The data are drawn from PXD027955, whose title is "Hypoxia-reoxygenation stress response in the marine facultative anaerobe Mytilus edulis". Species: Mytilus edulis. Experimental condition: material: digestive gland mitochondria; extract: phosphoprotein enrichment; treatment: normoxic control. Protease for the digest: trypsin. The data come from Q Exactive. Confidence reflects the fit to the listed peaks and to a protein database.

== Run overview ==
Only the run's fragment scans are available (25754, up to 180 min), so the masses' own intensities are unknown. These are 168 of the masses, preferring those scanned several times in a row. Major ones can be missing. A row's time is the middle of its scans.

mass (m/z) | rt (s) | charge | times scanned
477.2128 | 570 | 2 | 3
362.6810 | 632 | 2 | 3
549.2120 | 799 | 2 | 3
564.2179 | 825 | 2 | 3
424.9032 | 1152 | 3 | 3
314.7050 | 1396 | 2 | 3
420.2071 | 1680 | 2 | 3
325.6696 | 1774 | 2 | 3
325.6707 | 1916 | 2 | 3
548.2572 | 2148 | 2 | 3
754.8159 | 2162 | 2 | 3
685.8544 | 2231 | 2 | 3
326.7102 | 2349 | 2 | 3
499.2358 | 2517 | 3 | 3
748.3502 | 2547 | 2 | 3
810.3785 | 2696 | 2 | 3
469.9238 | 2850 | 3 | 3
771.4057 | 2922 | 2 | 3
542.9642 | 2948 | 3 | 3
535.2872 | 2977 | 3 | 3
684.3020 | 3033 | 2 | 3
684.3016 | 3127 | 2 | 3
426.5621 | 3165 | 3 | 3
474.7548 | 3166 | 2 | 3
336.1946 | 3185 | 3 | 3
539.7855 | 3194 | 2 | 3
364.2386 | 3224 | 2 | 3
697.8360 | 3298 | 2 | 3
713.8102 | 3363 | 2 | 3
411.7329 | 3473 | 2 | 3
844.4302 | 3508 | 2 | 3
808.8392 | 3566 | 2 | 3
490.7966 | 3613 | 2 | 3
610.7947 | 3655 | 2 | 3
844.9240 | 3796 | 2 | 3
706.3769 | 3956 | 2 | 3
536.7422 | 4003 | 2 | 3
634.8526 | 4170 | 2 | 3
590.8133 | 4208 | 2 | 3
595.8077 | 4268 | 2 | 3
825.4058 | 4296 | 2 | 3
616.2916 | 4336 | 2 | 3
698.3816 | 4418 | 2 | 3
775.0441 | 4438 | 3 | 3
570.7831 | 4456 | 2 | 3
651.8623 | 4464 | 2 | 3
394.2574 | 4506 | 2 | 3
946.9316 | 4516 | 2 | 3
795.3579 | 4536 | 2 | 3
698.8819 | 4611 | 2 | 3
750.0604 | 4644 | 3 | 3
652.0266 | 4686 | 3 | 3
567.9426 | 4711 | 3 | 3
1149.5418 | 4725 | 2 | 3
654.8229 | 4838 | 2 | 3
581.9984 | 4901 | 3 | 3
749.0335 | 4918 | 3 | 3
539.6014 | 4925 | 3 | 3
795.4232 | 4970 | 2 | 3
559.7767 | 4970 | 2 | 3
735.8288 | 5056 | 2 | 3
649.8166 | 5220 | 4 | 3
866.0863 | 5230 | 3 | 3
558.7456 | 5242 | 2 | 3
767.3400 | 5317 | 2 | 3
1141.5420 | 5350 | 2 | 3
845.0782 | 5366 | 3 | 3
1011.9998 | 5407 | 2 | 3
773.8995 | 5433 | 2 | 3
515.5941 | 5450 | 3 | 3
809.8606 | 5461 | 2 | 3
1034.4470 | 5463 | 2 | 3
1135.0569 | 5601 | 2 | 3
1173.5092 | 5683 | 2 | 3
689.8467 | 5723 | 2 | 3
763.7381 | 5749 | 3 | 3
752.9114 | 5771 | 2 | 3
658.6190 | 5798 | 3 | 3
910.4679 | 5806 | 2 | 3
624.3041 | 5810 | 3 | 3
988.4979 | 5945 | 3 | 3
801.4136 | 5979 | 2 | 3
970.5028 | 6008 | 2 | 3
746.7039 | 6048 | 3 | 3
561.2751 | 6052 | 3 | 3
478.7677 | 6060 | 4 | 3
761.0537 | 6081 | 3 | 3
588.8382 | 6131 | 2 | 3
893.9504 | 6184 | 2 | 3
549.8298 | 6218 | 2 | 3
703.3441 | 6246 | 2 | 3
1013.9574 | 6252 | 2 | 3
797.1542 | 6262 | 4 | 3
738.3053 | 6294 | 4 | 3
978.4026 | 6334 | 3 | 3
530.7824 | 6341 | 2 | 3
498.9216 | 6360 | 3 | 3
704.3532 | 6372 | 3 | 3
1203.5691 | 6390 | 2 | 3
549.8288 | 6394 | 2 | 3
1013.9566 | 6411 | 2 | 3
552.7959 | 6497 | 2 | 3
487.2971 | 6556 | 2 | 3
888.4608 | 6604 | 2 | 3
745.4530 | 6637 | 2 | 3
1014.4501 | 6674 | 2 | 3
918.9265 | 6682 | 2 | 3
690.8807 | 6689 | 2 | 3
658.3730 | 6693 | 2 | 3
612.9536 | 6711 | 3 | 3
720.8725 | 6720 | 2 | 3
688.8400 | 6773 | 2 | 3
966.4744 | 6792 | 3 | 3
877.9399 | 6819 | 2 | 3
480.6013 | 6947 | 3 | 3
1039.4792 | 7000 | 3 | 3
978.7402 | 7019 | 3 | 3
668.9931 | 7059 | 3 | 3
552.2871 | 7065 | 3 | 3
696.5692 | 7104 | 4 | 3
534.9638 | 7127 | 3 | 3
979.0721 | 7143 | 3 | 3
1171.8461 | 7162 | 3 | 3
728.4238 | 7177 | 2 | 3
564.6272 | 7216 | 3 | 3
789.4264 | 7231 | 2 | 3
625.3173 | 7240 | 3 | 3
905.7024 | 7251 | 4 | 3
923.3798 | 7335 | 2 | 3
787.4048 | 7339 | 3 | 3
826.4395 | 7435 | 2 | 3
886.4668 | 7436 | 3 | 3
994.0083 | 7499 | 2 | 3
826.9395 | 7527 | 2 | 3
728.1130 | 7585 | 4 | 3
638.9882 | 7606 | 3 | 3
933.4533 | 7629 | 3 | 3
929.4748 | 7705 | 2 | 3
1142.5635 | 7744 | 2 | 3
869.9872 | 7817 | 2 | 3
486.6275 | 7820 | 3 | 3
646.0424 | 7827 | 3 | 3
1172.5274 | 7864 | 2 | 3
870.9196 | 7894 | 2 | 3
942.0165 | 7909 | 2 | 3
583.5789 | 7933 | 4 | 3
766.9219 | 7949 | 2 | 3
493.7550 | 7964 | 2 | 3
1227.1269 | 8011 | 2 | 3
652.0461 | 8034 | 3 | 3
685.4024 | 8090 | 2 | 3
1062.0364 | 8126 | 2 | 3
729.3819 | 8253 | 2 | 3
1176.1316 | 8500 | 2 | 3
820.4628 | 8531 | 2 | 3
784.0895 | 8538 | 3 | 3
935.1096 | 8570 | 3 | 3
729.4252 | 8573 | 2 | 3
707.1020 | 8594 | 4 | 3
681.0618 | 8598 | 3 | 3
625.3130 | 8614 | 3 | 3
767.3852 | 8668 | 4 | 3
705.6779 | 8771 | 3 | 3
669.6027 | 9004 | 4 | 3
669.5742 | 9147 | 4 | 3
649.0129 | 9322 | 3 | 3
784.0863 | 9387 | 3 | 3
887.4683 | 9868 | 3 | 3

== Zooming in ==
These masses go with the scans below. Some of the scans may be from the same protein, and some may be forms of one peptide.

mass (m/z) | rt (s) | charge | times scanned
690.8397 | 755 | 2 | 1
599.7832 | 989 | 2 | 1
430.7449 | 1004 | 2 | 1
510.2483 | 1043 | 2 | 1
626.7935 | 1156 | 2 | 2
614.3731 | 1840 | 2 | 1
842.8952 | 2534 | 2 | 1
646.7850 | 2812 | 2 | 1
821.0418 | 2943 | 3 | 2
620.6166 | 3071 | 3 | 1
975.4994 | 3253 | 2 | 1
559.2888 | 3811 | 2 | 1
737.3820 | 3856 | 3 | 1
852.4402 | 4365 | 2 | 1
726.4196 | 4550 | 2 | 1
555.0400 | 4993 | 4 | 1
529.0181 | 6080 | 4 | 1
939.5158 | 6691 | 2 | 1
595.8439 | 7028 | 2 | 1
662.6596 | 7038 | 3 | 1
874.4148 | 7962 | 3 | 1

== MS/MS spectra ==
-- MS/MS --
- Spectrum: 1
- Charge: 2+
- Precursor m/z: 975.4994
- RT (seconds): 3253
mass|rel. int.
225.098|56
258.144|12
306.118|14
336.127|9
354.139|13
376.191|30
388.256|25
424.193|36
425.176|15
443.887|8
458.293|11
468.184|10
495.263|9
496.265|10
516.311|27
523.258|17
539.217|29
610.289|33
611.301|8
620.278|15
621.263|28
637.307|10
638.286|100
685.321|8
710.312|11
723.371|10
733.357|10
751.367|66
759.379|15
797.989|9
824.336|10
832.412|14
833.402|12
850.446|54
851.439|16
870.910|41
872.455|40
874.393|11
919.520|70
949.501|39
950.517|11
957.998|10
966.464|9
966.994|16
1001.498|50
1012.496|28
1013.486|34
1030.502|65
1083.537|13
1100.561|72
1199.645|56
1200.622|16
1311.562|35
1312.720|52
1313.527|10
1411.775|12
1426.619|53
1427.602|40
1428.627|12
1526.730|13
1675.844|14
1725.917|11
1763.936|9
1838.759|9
Peptide call: HSEANVLVVENNQQLQK [probable, 90%]
From: long-chain-fatty-acid--CoA ligase (MEDL_51885, A0A8S3UBC2)
Peak annotations: 388.26 = y3; 516.31 = y4; 872.46 = y7; 1001.50 = y8; 1100.56 = y9; 1199.65 = y10; 1312.72 = y11; 1411.78 = y12; 1725.92 = y15; 225.10 = b2; 354.14 = b3; 425.18 = b4; 539.22 = b5; 638.29 = b6; 751.37 = b7; 850.45 = b8; 949.50 = b9; 1675.84 = b15; 258.14 = y2-NH3; 1083.54 = y9-NH3; 336.13 = b3-H2O; 620.28 = b6-H2O; 621.26 = b6-NH3; 733.36 = b7-H2O; 833.40 = b8-NH3; 610.29 = a6; 723.37 = a7; 966.99 = prec-NH3(2+)

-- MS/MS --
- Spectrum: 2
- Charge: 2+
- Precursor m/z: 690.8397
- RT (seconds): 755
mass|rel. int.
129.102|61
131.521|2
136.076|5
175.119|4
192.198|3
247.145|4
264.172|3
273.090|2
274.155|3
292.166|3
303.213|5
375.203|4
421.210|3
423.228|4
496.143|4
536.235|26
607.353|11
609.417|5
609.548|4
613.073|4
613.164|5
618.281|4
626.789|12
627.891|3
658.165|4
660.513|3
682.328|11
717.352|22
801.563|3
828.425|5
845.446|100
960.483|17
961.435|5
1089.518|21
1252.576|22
Peptide call: KYEDPTTNERK [confident, 99%]
From: Single-stranded DNA-binding protein (MEDL_68606, A0A8S3VKU0)
Peak annotations: 303.21 = y2; 845.45 = y7; 423.23 = y7(2+); 960.48 = y8; 1089.52 = y9; 1252.58 = y10; 626.79 = y10(2+); 292.17 = b2; 421.21 = b3; 536.24 = b4; 129.10 = y1-H2O; 828.43 = y7-NH3; 618.28 = y10-NH3(2+); 274.16 = b2-H2O; 264.17 = a2; 682.33 = prec-NH3(2+); 136.08 = imm Y

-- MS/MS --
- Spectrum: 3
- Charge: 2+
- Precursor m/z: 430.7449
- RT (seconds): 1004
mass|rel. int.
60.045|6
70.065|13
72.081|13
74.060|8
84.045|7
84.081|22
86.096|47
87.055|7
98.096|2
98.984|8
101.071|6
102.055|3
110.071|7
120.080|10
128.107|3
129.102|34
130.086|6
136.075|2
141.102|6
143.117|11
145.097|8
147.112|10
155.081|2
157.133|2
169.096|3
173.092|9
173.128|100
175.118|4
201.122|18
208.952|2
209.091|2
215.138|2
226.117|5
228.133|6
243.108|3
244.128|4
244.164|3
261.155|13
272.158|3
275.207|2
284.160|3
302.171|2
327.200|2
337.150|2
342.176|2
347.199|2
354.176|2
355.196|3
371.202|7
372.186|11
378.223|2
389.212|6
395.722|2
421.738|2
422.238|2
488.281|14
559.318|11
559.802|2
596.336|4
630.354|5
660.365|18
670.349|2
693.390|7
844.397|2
Peptide call: SLTAVQNK [confident, 99%]
From: TSPAN13_31 (MEDL_23319, A0A8S3RJ06)
Peak annotations: 147.11 = y1; 261.16 = y2; 389.21 = y3; 488.28 = y4; 559.32 = y5; 660.37 = y6; 201.12 = b2; 302.17 = b3; 129.10 = y1-H2O; 130.09 = y1-NH3; 244.13 = y2-NH3; 371.20 = y3-H2O; 372.19 = y3-NH3; 378.22 = y7-H2O(2+); 284.16 = b3-H2O; 355.20 = b4-H2O; 60.05 = a1; 173.13 = a2; 421.74 = prec-H2O(2+); 145.10 = TA-CO internal; 155.08 = TA-H2O internal; 173.09 = TA internal; 215.14 = LT internal; 228.13 = VQ internal; 243.11 = QN internal; 272.16 = TAV internal; 342.18 = VQN internal; 72.08 = imm V; 74.06 = imm T; 84.05 = imm Q-NH3; 84.08 = imm K-NH3; 86.10 = imm L/I; 87.06 = imm N; 101.07 = imm Q; 422.24 = prec-H2O(2+) isotope

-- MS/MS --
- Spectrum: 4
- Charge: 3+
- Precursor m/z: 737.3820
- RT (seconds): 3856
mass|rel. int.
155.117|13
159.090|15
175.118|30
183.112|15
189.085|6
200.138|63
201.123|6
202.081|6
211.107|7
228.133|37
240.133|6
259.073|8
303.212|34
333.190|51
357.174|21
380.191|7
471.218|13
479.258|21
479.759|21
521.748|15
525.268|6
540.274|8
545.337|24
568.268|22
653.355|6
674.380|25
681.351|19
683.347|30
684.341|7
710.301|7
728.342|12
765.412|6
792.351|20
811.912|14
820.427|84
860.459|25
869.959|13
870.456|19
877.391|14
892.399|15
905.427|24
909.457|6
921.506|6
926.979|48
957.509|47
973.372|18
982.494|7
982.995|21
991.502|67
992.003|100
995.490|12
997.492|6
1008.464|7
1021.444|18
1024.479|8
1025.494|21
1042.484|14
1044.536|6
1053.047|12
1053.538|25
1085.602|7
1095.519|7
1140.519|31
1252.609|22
Peptide call: NLENVPGRDEKPWELEKR with an M+1 precursor [confident, 99%]
From: NDUFB6 (MEDL_17043, A0A8S3R5L2)
Peak annotations: 175.12 = y1; 303.21 = y2; 545.34 = y4; 674.38 = y5; 860.46 = y6; 957.51 = y7; 479.26 = y7(2+); 1085.60 = y8; 820.43 = y13(2+); 869.96 = y14(2+); 926.98 = y15(2+); 991.50 = y16(2+); 228.13 = b2; 357.17 = b3; 471.22 = b4; 995.49 = b9; 1252.61 = b11; 811.91 = y13-NH3(2+); 982.49 = y16-H2O(2+); 983.00 = y16-NH3(2+); 211.11 = b2-NH3; 200.14 = a2; 683.35 = PGRDEK internal; 159.09 = imm W; 479.76 = y7(2+) isotope; 870.46 = y14(2+) isotope; 992.00 = y16(2+) isotope

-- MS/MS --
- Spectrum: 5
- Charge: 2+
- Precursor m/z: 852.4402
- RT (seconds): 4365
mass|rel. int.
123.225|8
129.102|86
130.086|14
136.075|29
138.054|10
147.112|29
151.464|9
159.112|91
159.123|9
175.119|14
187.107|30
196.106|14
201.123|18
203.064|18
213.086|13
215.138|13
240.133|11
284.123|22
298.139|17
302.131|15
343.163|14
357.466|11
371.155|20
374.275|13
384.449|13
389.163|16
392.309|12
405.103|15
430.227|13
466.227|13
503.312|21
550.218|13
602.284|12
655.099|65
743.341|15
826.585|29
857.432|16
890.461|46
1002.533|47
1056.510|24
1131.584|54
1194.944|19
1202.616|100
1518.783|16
Peptide call: SVDSLAEIEEQEKVK [confident, 99%]
From: a variant or close relative of Vitelline envelope sperm lysin receptor C-terminal domain-containing protein (MEDL_50908, A0A8S3U4Q1)
Peak annotations: 147.11 = y1; 374.28 = y3; 503.31 = y4; 1002.53 = y8; 1131.58 = y9; 1202.62 = y10; 187.11 = b2; 302.13 = b3; 389.16 = b4; 129.10 = y1-H2O; 130.09 = y1-NH3; 284.12 = b3-H2O; 371.16 = b4-H2O; 159.11 = a2; 201.12 = SL internal; 203.06 = DS internal

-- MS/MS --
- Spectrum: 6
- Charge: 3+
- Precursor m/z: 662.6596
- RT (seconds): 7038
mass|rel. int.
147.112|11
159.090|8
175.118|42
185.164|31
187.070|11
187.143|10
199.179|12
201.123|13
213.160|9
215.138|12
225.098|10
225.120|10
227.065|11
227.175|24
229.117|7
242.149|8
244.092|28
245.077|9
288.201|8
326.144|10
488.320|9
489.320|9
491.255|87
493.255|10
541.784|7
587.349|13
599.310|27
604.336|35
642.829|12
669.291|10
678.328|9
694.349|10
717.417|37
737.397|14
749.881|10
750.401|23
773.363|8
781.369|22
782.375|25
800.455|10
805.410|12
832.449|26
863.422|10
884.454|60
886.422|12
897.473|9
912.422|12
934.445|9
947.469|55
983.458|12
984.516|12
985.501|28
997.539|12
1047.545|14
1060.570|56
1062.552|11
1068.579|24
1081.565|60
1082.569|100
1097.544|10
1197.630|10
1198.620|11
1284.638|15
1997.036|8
Peptide call: GGEDQLTSHLDDLLSQTR with an M+1 precursor [confident, 99%]
From: Signal recognition particle subunit SRP68 (MEDL_1877, A0A8S3PSR4)
Peak annotations: 175.12 = y1; 491.26 = y4; 604.34 = y5; 717.42 = y6; 832.45 = y7; 947.47 = y8; 1060.57 = y9; 1197.63 = y10; 599.31 = y10(2+); 1284.64 = y11; 642.83 = y11(2+); 244.09 = b3; 805.41 = y14-NH3(2+); 782.38 = b15-H2O(2+); 326.14 = TSH internal

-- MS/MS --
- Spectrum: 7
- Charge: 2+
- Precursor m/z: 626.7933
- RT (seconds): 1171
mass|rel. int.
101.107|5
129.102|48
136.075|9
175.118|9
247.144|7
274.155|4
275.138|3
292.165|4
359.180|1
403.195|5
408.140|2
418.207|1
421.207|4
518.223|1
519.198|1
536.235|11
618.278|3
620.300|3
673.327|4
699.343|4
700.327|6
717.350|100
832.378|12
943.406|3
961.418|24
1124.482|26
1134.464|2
Against scan 2, the neutral mass is about 128.09 Da lighter. Shared peaks include that scan's b2, b3 and b4. Moved by the same mass, divided by the ion's charge: scan 2's y2 to 175.12 (y1 here), y7 to 717.35 (y6 here), y7(2+) to 359.18 (y6(2+) here), y8 to 832.38 (y7 here), y9 to 961.42 (y8 here).
Peptide call: KYEDPTTNER [confident, 99%]
From: Single-stranded DNA-binding protein (MEDL_68606, A0A8S3VKU0)
Peak annotations: 175.12 = y1; 418.21 = y3; 620.30 = y5; 717.35 = y6; 359.18 = y6(2+); 832.38 = y7; 961.42 = y8; 1124.48 = y9; 292.17 = b2; 421.21 = b3; 536.24 = b4; 699.34 = y6-H2O; 700.33 = y6-NH3; 943.41 = y8-H2O; 274.16 = b2-H2O; 275.14 = b2-NH3; 403.20 = b3-H2O; 518.22 = b4-H2O; 101.11 = a1; 618.28 = prec-NH3(2+); 408.14 = YED internal; 136.08 = imm Y

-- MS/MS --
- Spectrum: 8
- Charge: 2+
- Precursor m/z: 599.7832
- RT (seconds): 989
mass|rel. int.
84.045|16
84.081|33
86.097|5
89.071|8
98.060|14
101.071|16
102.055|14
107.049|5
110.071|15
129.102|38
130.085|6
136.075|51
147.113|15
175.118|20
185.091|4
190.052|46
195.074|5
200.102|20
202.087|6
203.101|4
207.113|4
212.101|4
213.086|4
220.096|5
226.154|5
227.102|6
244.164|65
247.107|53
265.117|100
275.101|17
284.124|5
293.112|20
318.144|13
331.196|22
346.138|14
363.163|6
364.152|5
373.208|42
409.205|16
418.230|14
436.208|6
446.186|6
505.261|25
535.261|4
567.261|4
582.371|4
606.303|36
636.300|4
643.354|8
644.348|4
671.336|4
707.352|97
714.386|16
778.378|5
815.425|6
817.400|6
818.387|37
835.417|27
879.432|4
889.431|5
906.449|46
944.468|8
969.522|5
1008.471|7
Peptide call: EYAQTTSSSPK [confident, 99%]
From: Zinc finger protein-like 1,Zinc finger protein-like 1 homolog (MEDL_53129, A0A8S3UBA1)
Peak annotations: 147.11 = y1; 244.16 = y2; 331.20 = y3; 418.23 = y4; 505.26 = y5; 606.30 = y6; 707.35 = y7; 835.42 = y8; 906.45 = y9; 535.26 = y10(2+); 293.11 = b2; 364.15 = b3; 129.10 = y1-H2O; 130.09 = y1-NH3; 226.15 = y2-H2O; 817.40 = y8-H2O; 818.39 = y8-NH3; 409.21 = y8-H2O(2+); 889.43 = y9-NH3; 275.10 = b2-H2O; 346.14 = b3-H2O; 102.06 = a1; 265.12 = a2; 185.09 = SP internal; 200.10 = AQ internal; 203.10 = TT internal; 363.16 = YAQ internal; 84.05 = imm E-H2O; 84.08 = imm K-NH3; 101.07 = imm Q; 136.08 = imm Y

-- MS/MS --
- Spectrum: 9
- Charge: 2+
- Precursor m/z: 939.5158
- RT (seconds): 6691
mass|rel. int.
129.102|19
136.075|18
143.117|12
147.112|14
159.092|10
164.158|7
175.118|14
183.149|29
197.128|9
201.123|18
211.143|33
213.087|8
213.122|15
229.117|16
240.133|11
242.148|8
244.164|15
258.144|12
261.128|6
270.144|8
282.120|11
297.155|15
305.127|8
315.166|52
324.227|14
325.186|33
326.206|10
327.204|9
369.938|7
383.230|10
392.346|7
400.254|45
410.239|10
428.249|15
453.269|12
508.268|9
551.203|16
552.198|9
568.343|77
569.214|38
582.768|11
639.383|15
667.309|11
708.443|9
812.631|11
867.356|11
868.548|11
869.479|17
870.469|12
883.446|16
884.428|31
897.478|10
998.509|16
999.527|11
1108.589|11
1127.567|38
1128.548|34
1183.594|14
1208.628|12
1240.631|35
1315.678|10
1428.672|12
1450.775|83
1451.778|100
Peptide call: SGLGLPLIEETEAPVQPK [confident, 99%]
From: Zinc finger protein-like 1,Zinc finger protein-like 1 homolog (MEDL_53129, A0A8S3UBA1)
Peak annotations: 147.11 = y1; 244.16 = y2; 568.34 = y5; 639.38 = y6; 869.48 = y8; 998.51 = y9; 1127.57 = y10; 1240.63 = y11; 1450.78 = y13; 258.14 = b3; 315.17 = b4; 428.25 = b5; 129.10 = y1-H2O; 240.13 = b3-H2O; 297.16 = b4-H2O; 410.24 = b5-H2O; 400.25 = a5; 324.23 = LPL internal; 325.19 = PVQ internal; 453.27 = PLIE internal; 1451.78 = y13 isotope

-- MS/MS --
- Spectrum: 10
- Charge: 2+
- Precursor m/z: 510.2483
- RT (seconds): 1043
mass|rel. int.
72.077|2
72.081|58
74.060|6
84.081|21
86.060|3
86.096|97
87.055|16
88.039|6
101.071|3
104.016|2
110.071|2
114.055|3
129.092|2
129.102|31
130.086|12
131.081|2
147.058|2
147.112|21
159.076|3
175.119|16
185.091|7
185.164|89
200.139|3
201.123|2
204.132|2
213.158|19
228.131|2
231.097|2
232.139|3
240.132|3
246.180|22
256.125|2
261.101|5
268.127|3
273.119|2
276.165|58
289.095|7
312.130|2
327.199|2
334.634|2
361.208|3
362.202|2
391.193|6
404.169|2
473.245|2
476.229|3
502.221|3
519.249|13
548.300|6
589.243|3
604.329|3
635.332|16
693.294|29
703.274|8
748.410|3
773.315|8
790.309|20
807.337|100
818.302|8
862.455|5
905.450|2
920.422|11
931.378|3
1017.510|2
Peptide call: VIDDESDVK [likely, 65%]
From: Uncharacterized protein (MEDL_50934, A0A8S3TY12), if the peptide is right
Peak annotations: 147.11 = y1; 246.18 = y2; 361.21 = y3; 807.34 = y7; 404.17 = y7(2+); 920.42 = y8; 213.16 = b2; 129.10 = y1-H2O; 130.09 = y1-NH3; 790.31 = y7-NH3; 185.16 = a2; 72.08 = imm V; 84.08 = imm K-NH3; 86.10 = imm L/I; 88.04 = imm D
Probable co-eluting peptide: ASNLSSVSQK/2 at m/z 510.77, with 159.08 = b2; 273.12 = b3; 362.20 = y3; 548.30 = y5; 635.33 = y6; 862.46 = y8

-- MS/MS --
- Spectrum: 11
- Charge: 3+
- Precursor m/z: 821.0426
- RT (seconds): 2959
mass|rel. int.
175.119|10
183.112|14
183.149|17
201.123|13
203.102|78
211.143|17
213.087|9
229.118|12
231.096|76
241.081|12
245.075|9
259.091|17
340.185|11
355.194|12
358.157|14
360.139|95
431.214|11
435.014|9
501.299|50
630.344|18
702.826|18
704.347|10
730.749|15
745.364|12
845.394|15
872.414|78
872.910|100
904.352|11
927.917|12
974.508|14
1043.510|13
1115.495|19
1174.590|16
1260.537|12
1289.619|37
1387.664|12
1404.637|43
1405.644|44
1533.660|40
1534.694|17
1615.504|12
Peptide call: unidentified

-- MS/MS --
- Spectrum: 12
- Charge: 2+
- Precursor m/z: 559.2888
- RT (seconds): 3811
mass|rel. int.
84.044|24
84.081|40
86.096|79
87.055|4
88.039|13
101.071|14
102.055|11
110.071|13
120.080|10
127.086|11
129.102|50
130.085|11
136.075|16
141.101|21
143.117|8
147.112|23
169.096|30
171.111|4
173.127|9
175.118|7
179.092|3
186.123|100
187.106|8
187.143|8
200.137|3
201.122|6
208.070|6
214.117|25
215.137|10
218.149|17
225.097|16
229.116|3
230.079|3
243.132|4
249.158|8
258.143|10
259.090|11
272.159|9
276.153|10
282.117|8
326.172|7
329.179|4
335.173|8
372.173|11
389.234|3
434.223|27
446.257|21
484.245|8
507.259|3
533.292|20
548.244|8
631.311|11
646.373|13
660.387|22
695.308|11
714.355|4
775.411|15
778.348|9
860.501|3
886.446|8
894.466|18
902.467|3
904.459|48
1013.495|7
Peptide call: NVEEIVSEAK [confident, 99%]
From: long-chain-fatty-acid--CoA ligase (MEDL_51885, A0A8S3UBC2)
Peak annotations: 147.11 = y1; 218.15 = y2; 434.22 = y4; 533.29 = y5; 646.37 = y6; 775.41 = y7; 904.46 = y8; 214.12 = b2; 129.10 = y1-H2O; 130.09 = y1-NH3; 200.14 = y2-H2O; 201.12 = y2-NH3; 329.18 = y3-H2O; 258.14 = y5-H2O(2+); 886.45 = y8-H2O; 87.06 = a1; 186.12 = a2; 169.10 = VS-H2O internal; 187.11 = VS internal; 215.14 = EI-CO internal; 229.12 = VE internal; 243.13 = EI internal; 259.09 = EE internal; 372.17 = EEI internal; 84.04 = imm E-H2O; 84.08 = imm K-NH3; 86.10 = imm L/I; 102.06 = imm E

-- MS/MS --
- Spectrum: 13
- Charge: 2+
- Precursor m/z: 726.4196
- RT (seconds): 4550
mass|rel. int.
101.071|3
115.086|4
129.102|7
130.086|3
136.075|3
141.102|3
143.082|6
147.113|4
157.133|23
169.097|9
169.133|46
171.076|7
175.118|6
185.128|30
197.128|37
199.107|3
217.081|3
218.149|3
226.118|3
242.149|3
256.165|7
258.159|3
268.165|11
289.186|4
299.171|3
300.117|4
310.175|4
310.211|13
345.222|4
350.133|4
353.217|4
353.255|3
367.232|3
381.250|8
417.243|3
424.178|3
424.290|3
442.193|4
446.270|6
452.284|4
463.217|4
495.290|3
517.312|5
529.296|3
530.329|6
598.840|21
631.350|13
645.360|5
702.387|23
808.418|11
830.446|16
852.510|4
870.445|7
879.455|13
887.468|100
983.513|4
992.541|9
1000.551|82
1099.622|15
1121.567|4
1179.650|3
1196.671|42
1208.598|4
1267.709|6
Peptide call: ALAPVLGQANATGLR [confident, 99%]
From: NDUFB6 (MEDL_17043, A0A8S3R5L2)
Peak annotations: 175.12 = y1; 345.22 = y3; 446.27 = y4; 517.31 = y5; 631.35 = y6; 702.39 = y7; 830.45 = y8; 887.47 = y9; 1000.55 = y10; 1099.62 = y11; 1196.67 = y12; 598.84 = y12(2+); 1267.71 = y13; 185.13 = b2; 256.17 = b3; 353.22 = b4; 452.28 = b5; 870.45 = y9-NH3; 1179.65 = y12-NH3; 157.13 = a2; 424.29 = a5; 141.10 = AP-CO internal; 169.10 = AP internal; 169.13 = PV-CO internal; 197.13 = PV internal; 268.17 = APV internal; 299.17 = LGQ internal; 310.21 = PVL internal; 367.23 = PVLG internal; 381.25 = LAPV internal; 495.29 = PVLGQ internal; 101.07 = imm Q
Probable co-eluting peptide: AATSELAYDLQAAK/2 at m/z 726.37, with 143.08 = b2; 147.11 = y1; 218.15 = y2; 289.19 = y3; 417.24 = y4; 530.33 = y5; 808.42 = y7; 879.46 = y8; 992.54 = y9

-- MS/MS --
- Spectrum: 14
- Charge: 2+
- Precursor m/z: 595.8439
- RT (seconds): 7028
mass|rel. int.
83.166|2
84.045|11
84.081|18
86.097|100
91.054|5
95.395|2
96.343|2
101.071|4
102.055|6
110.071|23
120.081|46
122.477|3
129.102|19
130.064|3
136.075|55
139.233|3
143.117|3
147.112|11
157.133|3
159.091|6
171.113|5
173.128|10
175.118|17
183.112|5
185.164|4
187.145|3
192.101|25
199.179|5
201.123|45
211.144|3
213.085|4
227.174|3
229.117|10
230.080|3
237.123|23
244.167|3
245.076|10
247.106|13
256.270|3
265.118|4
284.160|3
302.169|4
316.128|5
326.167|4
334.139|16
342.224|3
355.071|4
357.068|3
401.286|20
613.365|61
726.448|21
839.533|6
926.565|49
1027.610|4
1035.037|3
Peptide call: YTSLLPDLLR [confident, 99%]
From: Uncharacterized protein (MEDL_52845, A0A8S3UAI5)
Peak annotations: 175.12 = y1; 401.29 = y3; 613.37 = y5; 726.45 = y6; 839.53 = y7; 926.57 = y8; 1027.61 = y9; 265.12 = b2; 247.11 = b2-H2O; 334.14 = b3-H2O; 237.12 = a2; 173.13 = SL-CO internal; 183.11 = SL-H2O internal; 199.18 = LL-CO internal; 201.12 = SL internal; 211.14 = LP internal; 213.09 = PD internal; 227.17 = LL internal; 229.12 = DL internal; 284.16 = TSL-H2O internal; 302.17 = TSL internal; 86.10 = imm L/I; 136.08 = imm Y

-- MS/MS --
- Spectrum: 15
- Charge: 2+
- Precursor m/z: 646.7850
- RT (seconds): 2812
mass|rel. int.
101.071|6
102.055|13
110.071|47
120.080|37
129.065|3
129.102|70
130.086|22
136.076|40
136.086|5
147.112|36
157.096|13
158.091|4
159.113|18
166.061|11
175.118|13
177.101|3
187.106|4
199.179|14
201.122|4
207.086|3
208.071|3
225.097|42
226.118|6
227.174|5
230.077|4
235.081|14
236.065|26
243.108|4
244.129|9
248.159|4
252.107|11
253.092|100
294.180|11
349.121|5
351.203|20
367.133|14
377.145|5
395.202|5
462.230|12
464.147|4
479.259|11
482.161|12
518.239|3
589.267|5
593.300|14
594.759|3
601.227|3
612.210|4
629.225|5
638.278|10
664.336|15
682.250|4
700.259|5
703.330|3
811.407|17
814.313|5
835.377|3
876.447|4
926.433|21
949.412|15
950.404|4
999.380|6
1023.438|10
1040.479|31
Peptide call: DHNDFANQGFK [confident, 99%]
From: NDUFB6 (MEDL_17043, A0A8S3R5L2)
Peak annotations: 147.11 = y1; 294.18 = y2; 351.20 = y3; 479.26 = y4; 593.30 = y5; 664.34 = y6; 811.41 = y7; 926.43 = y8; 1040.48 = y9; 589.27 = y10(2+); 253.09 = b2; 367.13 = b3; 482.16 = b4; 629.23 = b5; 700.26 = b6; 814.31 = b7; 999.38 = b9; 129.10 = y1-H2O; 130.09 = y1-NH3; 462.23 = y4-NH3; 1023.44 = y9-NH3; 235.08 = b2-H2O; 349.12 = b3-H2O; 464.15 = b4-H2O; 612.21 = b5-NH3; 682.25 = b6-H2O; 225.10 = a2; 638.28 = prec-NH3(2+); 230.08 = ND internal; 243.11 = NQ internal; 252.11 = HN internal; 377.15 = NDF internal; 101.07 = imm Q; 110.07 = imm H; 120.08 = imm F

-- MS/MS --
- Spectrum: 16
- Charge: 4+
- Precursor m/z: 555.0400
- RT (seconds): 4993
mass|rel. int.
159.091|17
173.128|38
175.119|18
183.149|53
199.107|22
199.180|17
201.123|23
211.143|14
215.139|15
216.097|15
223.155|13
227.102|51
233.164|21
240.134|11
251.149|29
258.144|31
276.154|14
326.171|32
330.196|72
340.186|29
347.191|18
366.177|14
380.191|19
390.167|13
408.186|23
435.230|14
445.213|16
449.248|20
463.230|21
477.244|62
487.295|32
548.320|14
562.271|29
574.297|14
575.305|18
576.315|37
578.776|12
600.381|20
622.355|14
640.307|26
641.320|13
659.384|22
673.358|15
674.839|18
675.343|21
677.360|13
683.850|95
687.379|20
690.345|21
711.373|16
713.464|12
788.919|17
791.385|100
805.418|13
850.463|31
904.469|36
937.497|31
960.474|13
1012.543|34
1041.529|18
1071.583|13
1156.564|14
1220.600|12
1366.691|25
Peptide call: YPEIHPIPLDHLTQSQAEK with an M+1 precursor [confident, 99%]
From: Mitochondrial pyruvate carrier-like protein,Mitochondrial pyruvate carrier 1,Probable mitochondrial pyruvate carrier 1 (MEDL_38706, A0A8S3T180)
Peak annotations: 276.15 = y2; 347.19 = y3; 690.35 = y6; 791.39 = y7; 904.47 = y8; 1041.53 = y9; 1156.56 = y10; 578.78 = y10(2+); 1366.69 = y12; 683.85 = y12(2+); 788.92 = y14(2+); 390.17 = b3; 640.31 = b5; 258.14 = y2-H2O; 674.84 = y12-H2O(2+); 675.34 = y12-NH3(2+); 326.17 = PLD internal; 340.19 = PEI internal; 366.18 = LDH internal; 380.19 = EIH internal; 463.23 = PLDH internal; 477.24 = PEIH internal; 574.30 = PEIHP internal; 576.32 = PLDHL internal; 677.36 = PLDHLT internal; 687.38 = PEIHPI internal; 575.31 = PEIHP internal isotope

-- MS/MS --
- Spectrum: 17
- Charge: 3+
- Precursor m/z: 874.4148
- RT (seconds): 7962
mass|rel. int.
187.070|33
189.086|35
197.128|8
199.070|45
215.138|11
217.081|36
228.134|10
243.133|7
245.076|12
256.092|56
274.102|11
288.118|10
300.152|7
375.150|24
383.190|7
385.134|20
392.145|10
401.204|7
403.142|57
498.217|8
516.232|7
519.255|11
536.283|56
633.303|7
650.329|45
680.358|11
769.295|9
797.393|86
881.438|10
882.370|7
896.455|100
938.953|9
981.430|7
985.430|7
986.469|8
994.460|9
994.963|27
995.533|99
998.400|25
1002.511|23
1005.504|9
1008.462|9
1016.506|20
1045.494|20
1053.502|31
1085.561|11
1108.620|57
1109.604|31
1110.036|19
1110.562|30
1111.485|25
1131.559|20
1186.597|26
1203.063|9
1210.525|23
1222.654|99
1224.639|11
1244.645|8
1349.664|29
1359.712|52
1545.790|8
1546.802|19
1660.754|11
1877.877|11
Peptide call: DTGEITQDTDWHNIVVFNPYTR [confident, 99%]
From: Single-stranded DNA-binding protein (MEDL_68606, A0A8S3VKU0)
Peak annotations: 536.28 = y4; 650.33 = y5; 797.39 = y6; 896.46 = y7; 995.53 = y8; 1108.62 = y9; 1222.65 = y10; 1359.71 = y11; 680.36 = y11(2+); 1545.79 = y12; 881.44 = y14(2+); 938.95 = y15(2+); 1053.50 = y17(2+); 1110.04 = y18(2+); 1203.06 = y20(2+); 217.08 = b2; 274.10 = b3; 403.14 = b4; 516.23 = b5; 986.47 = b17(2+); 519.26 = y4-NH3; 633.30 = y5-NH3; 994.46 = y16-NH3(2+); 199.07 = b2-H2O; 256.09 = b3-H2O; 385.13 = b4-H2O; 498.22 = b5-H2O; 189.09 = a2; 375.15 = a4; 187.07 = GE internal; 197.13 = IT-H2O internal; 215.14 = IT internal; 228.13 = NI internal; 243.13 = EI internal; 288.12 = TGE internal; 300.15 = GEI internal; 401.20 = TGEI internal

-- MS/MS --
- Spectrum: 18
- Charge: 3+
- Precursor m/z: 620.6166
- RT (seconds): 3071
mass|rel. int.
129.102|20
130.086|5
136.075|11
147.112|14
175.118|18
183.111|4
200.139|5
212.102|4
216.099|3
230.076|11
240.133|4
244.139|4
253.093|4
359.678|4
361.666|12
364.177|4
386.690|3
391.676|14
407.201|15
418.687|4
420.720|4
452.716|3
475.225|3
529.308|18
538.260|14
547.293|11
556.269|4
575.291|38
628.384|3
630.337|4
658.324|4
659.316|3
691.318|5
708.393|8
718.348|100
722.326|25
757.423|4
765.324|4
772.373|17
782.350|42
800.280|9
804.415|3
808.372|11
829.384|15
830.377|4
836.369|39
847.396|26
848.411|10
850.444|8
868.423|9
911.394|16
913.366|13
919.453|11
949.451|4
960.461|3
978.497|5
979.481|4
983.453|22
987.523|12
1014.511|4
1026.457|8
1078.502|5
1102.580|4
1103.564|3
Peptide call: SRYPAM(ox)NIEPM(ox)AYER [confident, 99%]
From: NDUFB6 (MEDL_17043, A0A8S3R5L2)
Peak annotations: 175.12 = y1; 538.26 = y4; 782.35 = y6; 391.68 = y6(2+); 911.39 = y7; 244.14 = b2; 407.20 = b3; 575.29 = b5; 722.33 = b6; 361.67 = b6(2+); 836.37 = b7; 418.69 = b7(2+); 949.45 = b8; 475.23 = b8(2+); 1078.50 = b9; 718.35 = y6-CH4SO; 765.32 = y6-NH3; 359.68 = y6-CH4SO(2+); 847.40 = y7-CH4SO; 658.32 = b6-CH4SO; 772.37 = b7-CH4SO; 547.29 = a5; 808.37 = a7; 136.08 = imm Y

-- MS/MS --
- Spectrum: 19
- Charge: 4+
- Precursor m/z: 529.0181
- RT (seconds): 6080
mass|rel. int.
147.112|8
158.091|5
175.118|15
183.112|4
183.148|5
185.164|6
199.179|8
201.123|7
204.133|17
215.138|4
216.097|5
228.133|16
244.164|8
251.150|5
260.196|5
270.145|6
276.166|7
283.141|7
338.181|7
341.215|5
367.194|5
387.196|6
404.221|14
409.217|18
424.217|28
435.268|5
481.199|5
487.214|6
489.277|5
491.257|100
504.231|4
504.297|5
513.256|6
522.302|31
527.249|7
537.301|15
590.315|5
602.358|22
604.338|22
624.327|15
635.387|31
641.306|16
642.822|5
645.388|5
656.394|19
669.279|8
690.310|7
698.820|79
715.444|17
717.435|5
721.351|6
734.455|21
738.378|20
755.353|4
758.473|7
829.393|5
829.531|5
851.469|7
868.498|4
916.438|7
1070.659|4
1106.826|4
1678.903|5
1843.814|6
Peptide call: KGGEDQLTSHLDDLLSQTR [confident, 99%]
From: Signal recognition particle subunit SRP68 (MEDL_1877, A0A8S3PSR4)
Peak annotations: 175.12 = y1; 276.17 = y2; 404.22 = y3; 491.26 = y4; 604.34 = y5; 642.82 = y11(2+); 487.21 = b5; 829.39 = b8; 916.44 = b9; 527.25 = b10(2+); 641.31 = b12(2+); 698.82 = b13(2+); 755.35 = b14(2+); 158.09 = y1-NH3; 387.20 = y3-NH3; 590.32 = y10-H2O(2+); 690.31 = b13-NH3(2+); 183.11 = LS-H2O internal; 201.12 = LS internal; 215.14 = LT internal; 216.10 = SQ internal; 251.15 = HL internal; 338.18 = SHL internal; 481.20 = HLDD internal

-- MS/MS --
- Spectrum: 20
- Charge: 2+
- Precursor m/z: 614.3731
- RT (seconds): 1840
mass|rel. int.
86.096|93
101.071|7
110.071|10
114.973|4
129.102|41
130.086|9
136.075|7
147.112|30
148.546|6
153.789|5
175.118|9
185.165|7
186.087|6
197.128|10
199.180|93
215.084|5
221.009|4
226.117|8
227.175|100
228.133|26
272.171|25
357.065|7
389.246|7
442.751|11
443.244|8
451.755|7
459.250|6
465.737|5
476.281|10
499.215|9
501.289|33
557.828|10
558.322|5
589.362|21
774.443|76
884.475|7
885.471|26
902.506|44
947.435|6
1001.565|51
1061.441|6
Peptide call: LLVQGQLSNKK [confident, 99%]
From: Single-stranded DNA-binding protein (MEDL_68606, A0A8S3VKU0)
Peak annotations: 147.11 = y1; 389.25 = y3; 476.28 = y4; 589.36 = y5; 774.44 = y7; 902.51 = y8; 451.76 = y8(2+); 1001.57 = y9; 501.29 = y9(2+); 557.83 = y10(2+); 227.18 = b2; 129.10 = y1-H2O; 130.09 = y1-NH3; 459.25 = y4-NH3; 885.47 = y8-NH3; 442.75 = y8-H2O(2+); 443.24 = y8-NH3(2+); 199.18 = a2; 186.09 = QG internal; 228.13 = VQ internal; 86.10 = imm L/I; 101.07 = imm Q

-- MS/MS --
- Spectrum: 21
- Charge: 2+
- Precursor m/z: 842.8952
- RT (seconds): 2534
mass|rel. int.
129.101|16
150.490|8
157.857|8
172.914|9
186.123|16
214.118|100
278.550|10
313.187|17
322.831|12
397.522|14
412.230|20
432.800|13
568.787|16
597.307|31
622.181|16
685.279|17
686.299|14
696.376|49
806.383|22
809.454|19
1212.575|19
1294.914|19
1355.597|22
Peptide call: VNVC(cam)ENC(cam)LVANHQK [confident, 99%]
From: Zinc finger protein-like 1,Zinc finger protein-like 1 homolog (MEDL_53129, A0A8S3UBA1)
Peak annotations: 412.23 = y3; 597.31 = y5; 696.38 = y6; 809.45 = y7; 1212.58 = y10; 214.12 = b2; 313.19 = b3; 129.10 = y1-H2O; 186.12 = a2

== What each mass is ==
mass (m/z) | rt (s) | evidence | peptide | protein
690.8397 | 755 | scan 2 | KYEDPTTNERK | Single-stranded DNA-binding protein (A0A8S3VKU0)
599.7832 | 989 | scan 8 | EYAQTTSSSPK | Zinc finger protein-like 1,Zinc finger protein-like 1 homolog (A0A8S3UBA1)
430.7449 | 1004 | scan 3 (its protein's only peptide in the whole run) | SLTAVQNK | TSPAN13_31 (A0A8S3RJ06) (rests on one peptide)
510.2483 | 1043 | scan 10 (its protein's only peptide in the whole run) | VIDDESDVK (uncertain) | Uncharacterized protein (A0A8S3TY12), if the peptide is right (rests on one peptide)
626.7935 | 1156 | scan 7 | KYEDPTTNER | Single-stranded DNA-binding protein (A0A8S3VKU0)
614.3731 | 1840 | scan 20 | LLVQGQLSNKK | Single-stranded DNA-binding protein (A0A8S3VKU0)
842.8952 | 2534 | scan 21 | VNVC(cam)ENC(cam)LVANHQK | Zinc finger protein-like 1,Zinc finger protein-like 1 homolog (A0A8S3UBA1)
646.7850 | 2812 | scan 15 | DHNDFANQGFK | NDUFB6 (A0A8S3R5L2)
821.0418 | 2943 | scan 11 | not assigned | -
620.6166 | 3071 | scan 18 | SRYPAM(ox)NIEPM(ox)AYER | NDUFB6 (A0A8S3R5L2)
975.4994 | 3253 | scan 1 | HSEANVLVVENNQQLQK | long-chain-fatty-acid--CoA ligase (A0A8S3UBC2)
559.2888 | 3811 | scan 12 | NVEEIVSEAK | long-chain-fatty-acid--CoA ligase (A0A8S3UBC2)
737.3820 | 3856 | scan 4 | NLENVPGRDEKPWELEKR with an M+1 precursor | NDUFB6 (A0A8S3R5L2)
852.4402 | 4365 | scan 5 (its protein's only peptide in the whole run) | SVDSLAEIEEQEKVK | a variant or close relative of Vitelline envelope sperm lysin receptor C-terminal domain-containing protein (A0A8S3U4Q1) (rests on one peptide)
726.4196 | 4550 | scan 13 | ALAPVLGQANATGLR | NDUFB6 (A0A8S3R5L2)
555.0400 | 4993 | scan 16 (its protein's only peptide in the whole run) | YPEIHPIPLDHLTQSQAEK with an M+1 precursor | Mitochondrial pyruvate carrier-like protein,Mitochondrial pyruvate carrier 1,Probable mitochondrial pyruvate carrier 1 (A0A8S3T180) (rests on one peptide)
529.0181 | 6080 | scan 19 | KGGEDQLTSHLDDLLSQTR | Signal recognition particle subunit SRP68 (A0A8S3PSR4)
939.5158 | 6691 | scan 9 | SGLGLPLIEETEAPVQPK | Zinc finger protein-like 1,Zinc finger protein-like 1 homolog (A0A8S3UBA1)
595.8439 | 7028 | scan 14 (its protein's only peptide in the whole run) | YTSLLPDLLR | Uncharacterized protein (A0A8S3UAI5) (rests on one peptide)
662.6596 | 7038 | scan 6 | GGEDQLTSHLDDLLSQTR with an M+1 precursor | Signal recognition particle subunit SRP68 (A0A8S3PSR4)
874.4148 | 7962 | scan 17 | DTGEITQDTDWHNIVVFNPYTR | Single-stranded DNA-binding protein (A0A8S3VKU0)

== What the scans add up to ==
- Scans 1 and 12: 2 peptides of long-chain-fatty-acid--CoA ligase (MEDL_51885, A0A8S3UBC2). These scans cover residues 248-257 and 427-443 of its 2675 residues.
- Scans 2, 7, 17 and 20: 4 peptides of Single-stranded DNA-binding protein (MEDL_68606, A0A8S3VKU0). These scans cover residues 72-93 and 106-126 of its 164 residues.
- Scans 4, 13, 15 and 18: 4 peptides of NDUFB6 (MEDL_17043, A0A8S3R5L2). These scans cover residues 5-22, 32-46, 107-121 and 173-183 of its 201 residues.
- Scans 6 and 19: 2 peptides of Signal recognition particle subunit SRP68 (MEDL_1877, A0A8S3PSR4). These scans cover residues 243-261 of its 602 residues.
- Scans 8, 9 and 21: 3 peptides of Zinc finger protein-like 1,Zinc finger protein-like 1 homolog (MEDL_53129, A0A8S3UBA1). These scans cover residues 21-34, 133-150 and 165-175 of its 286 residues.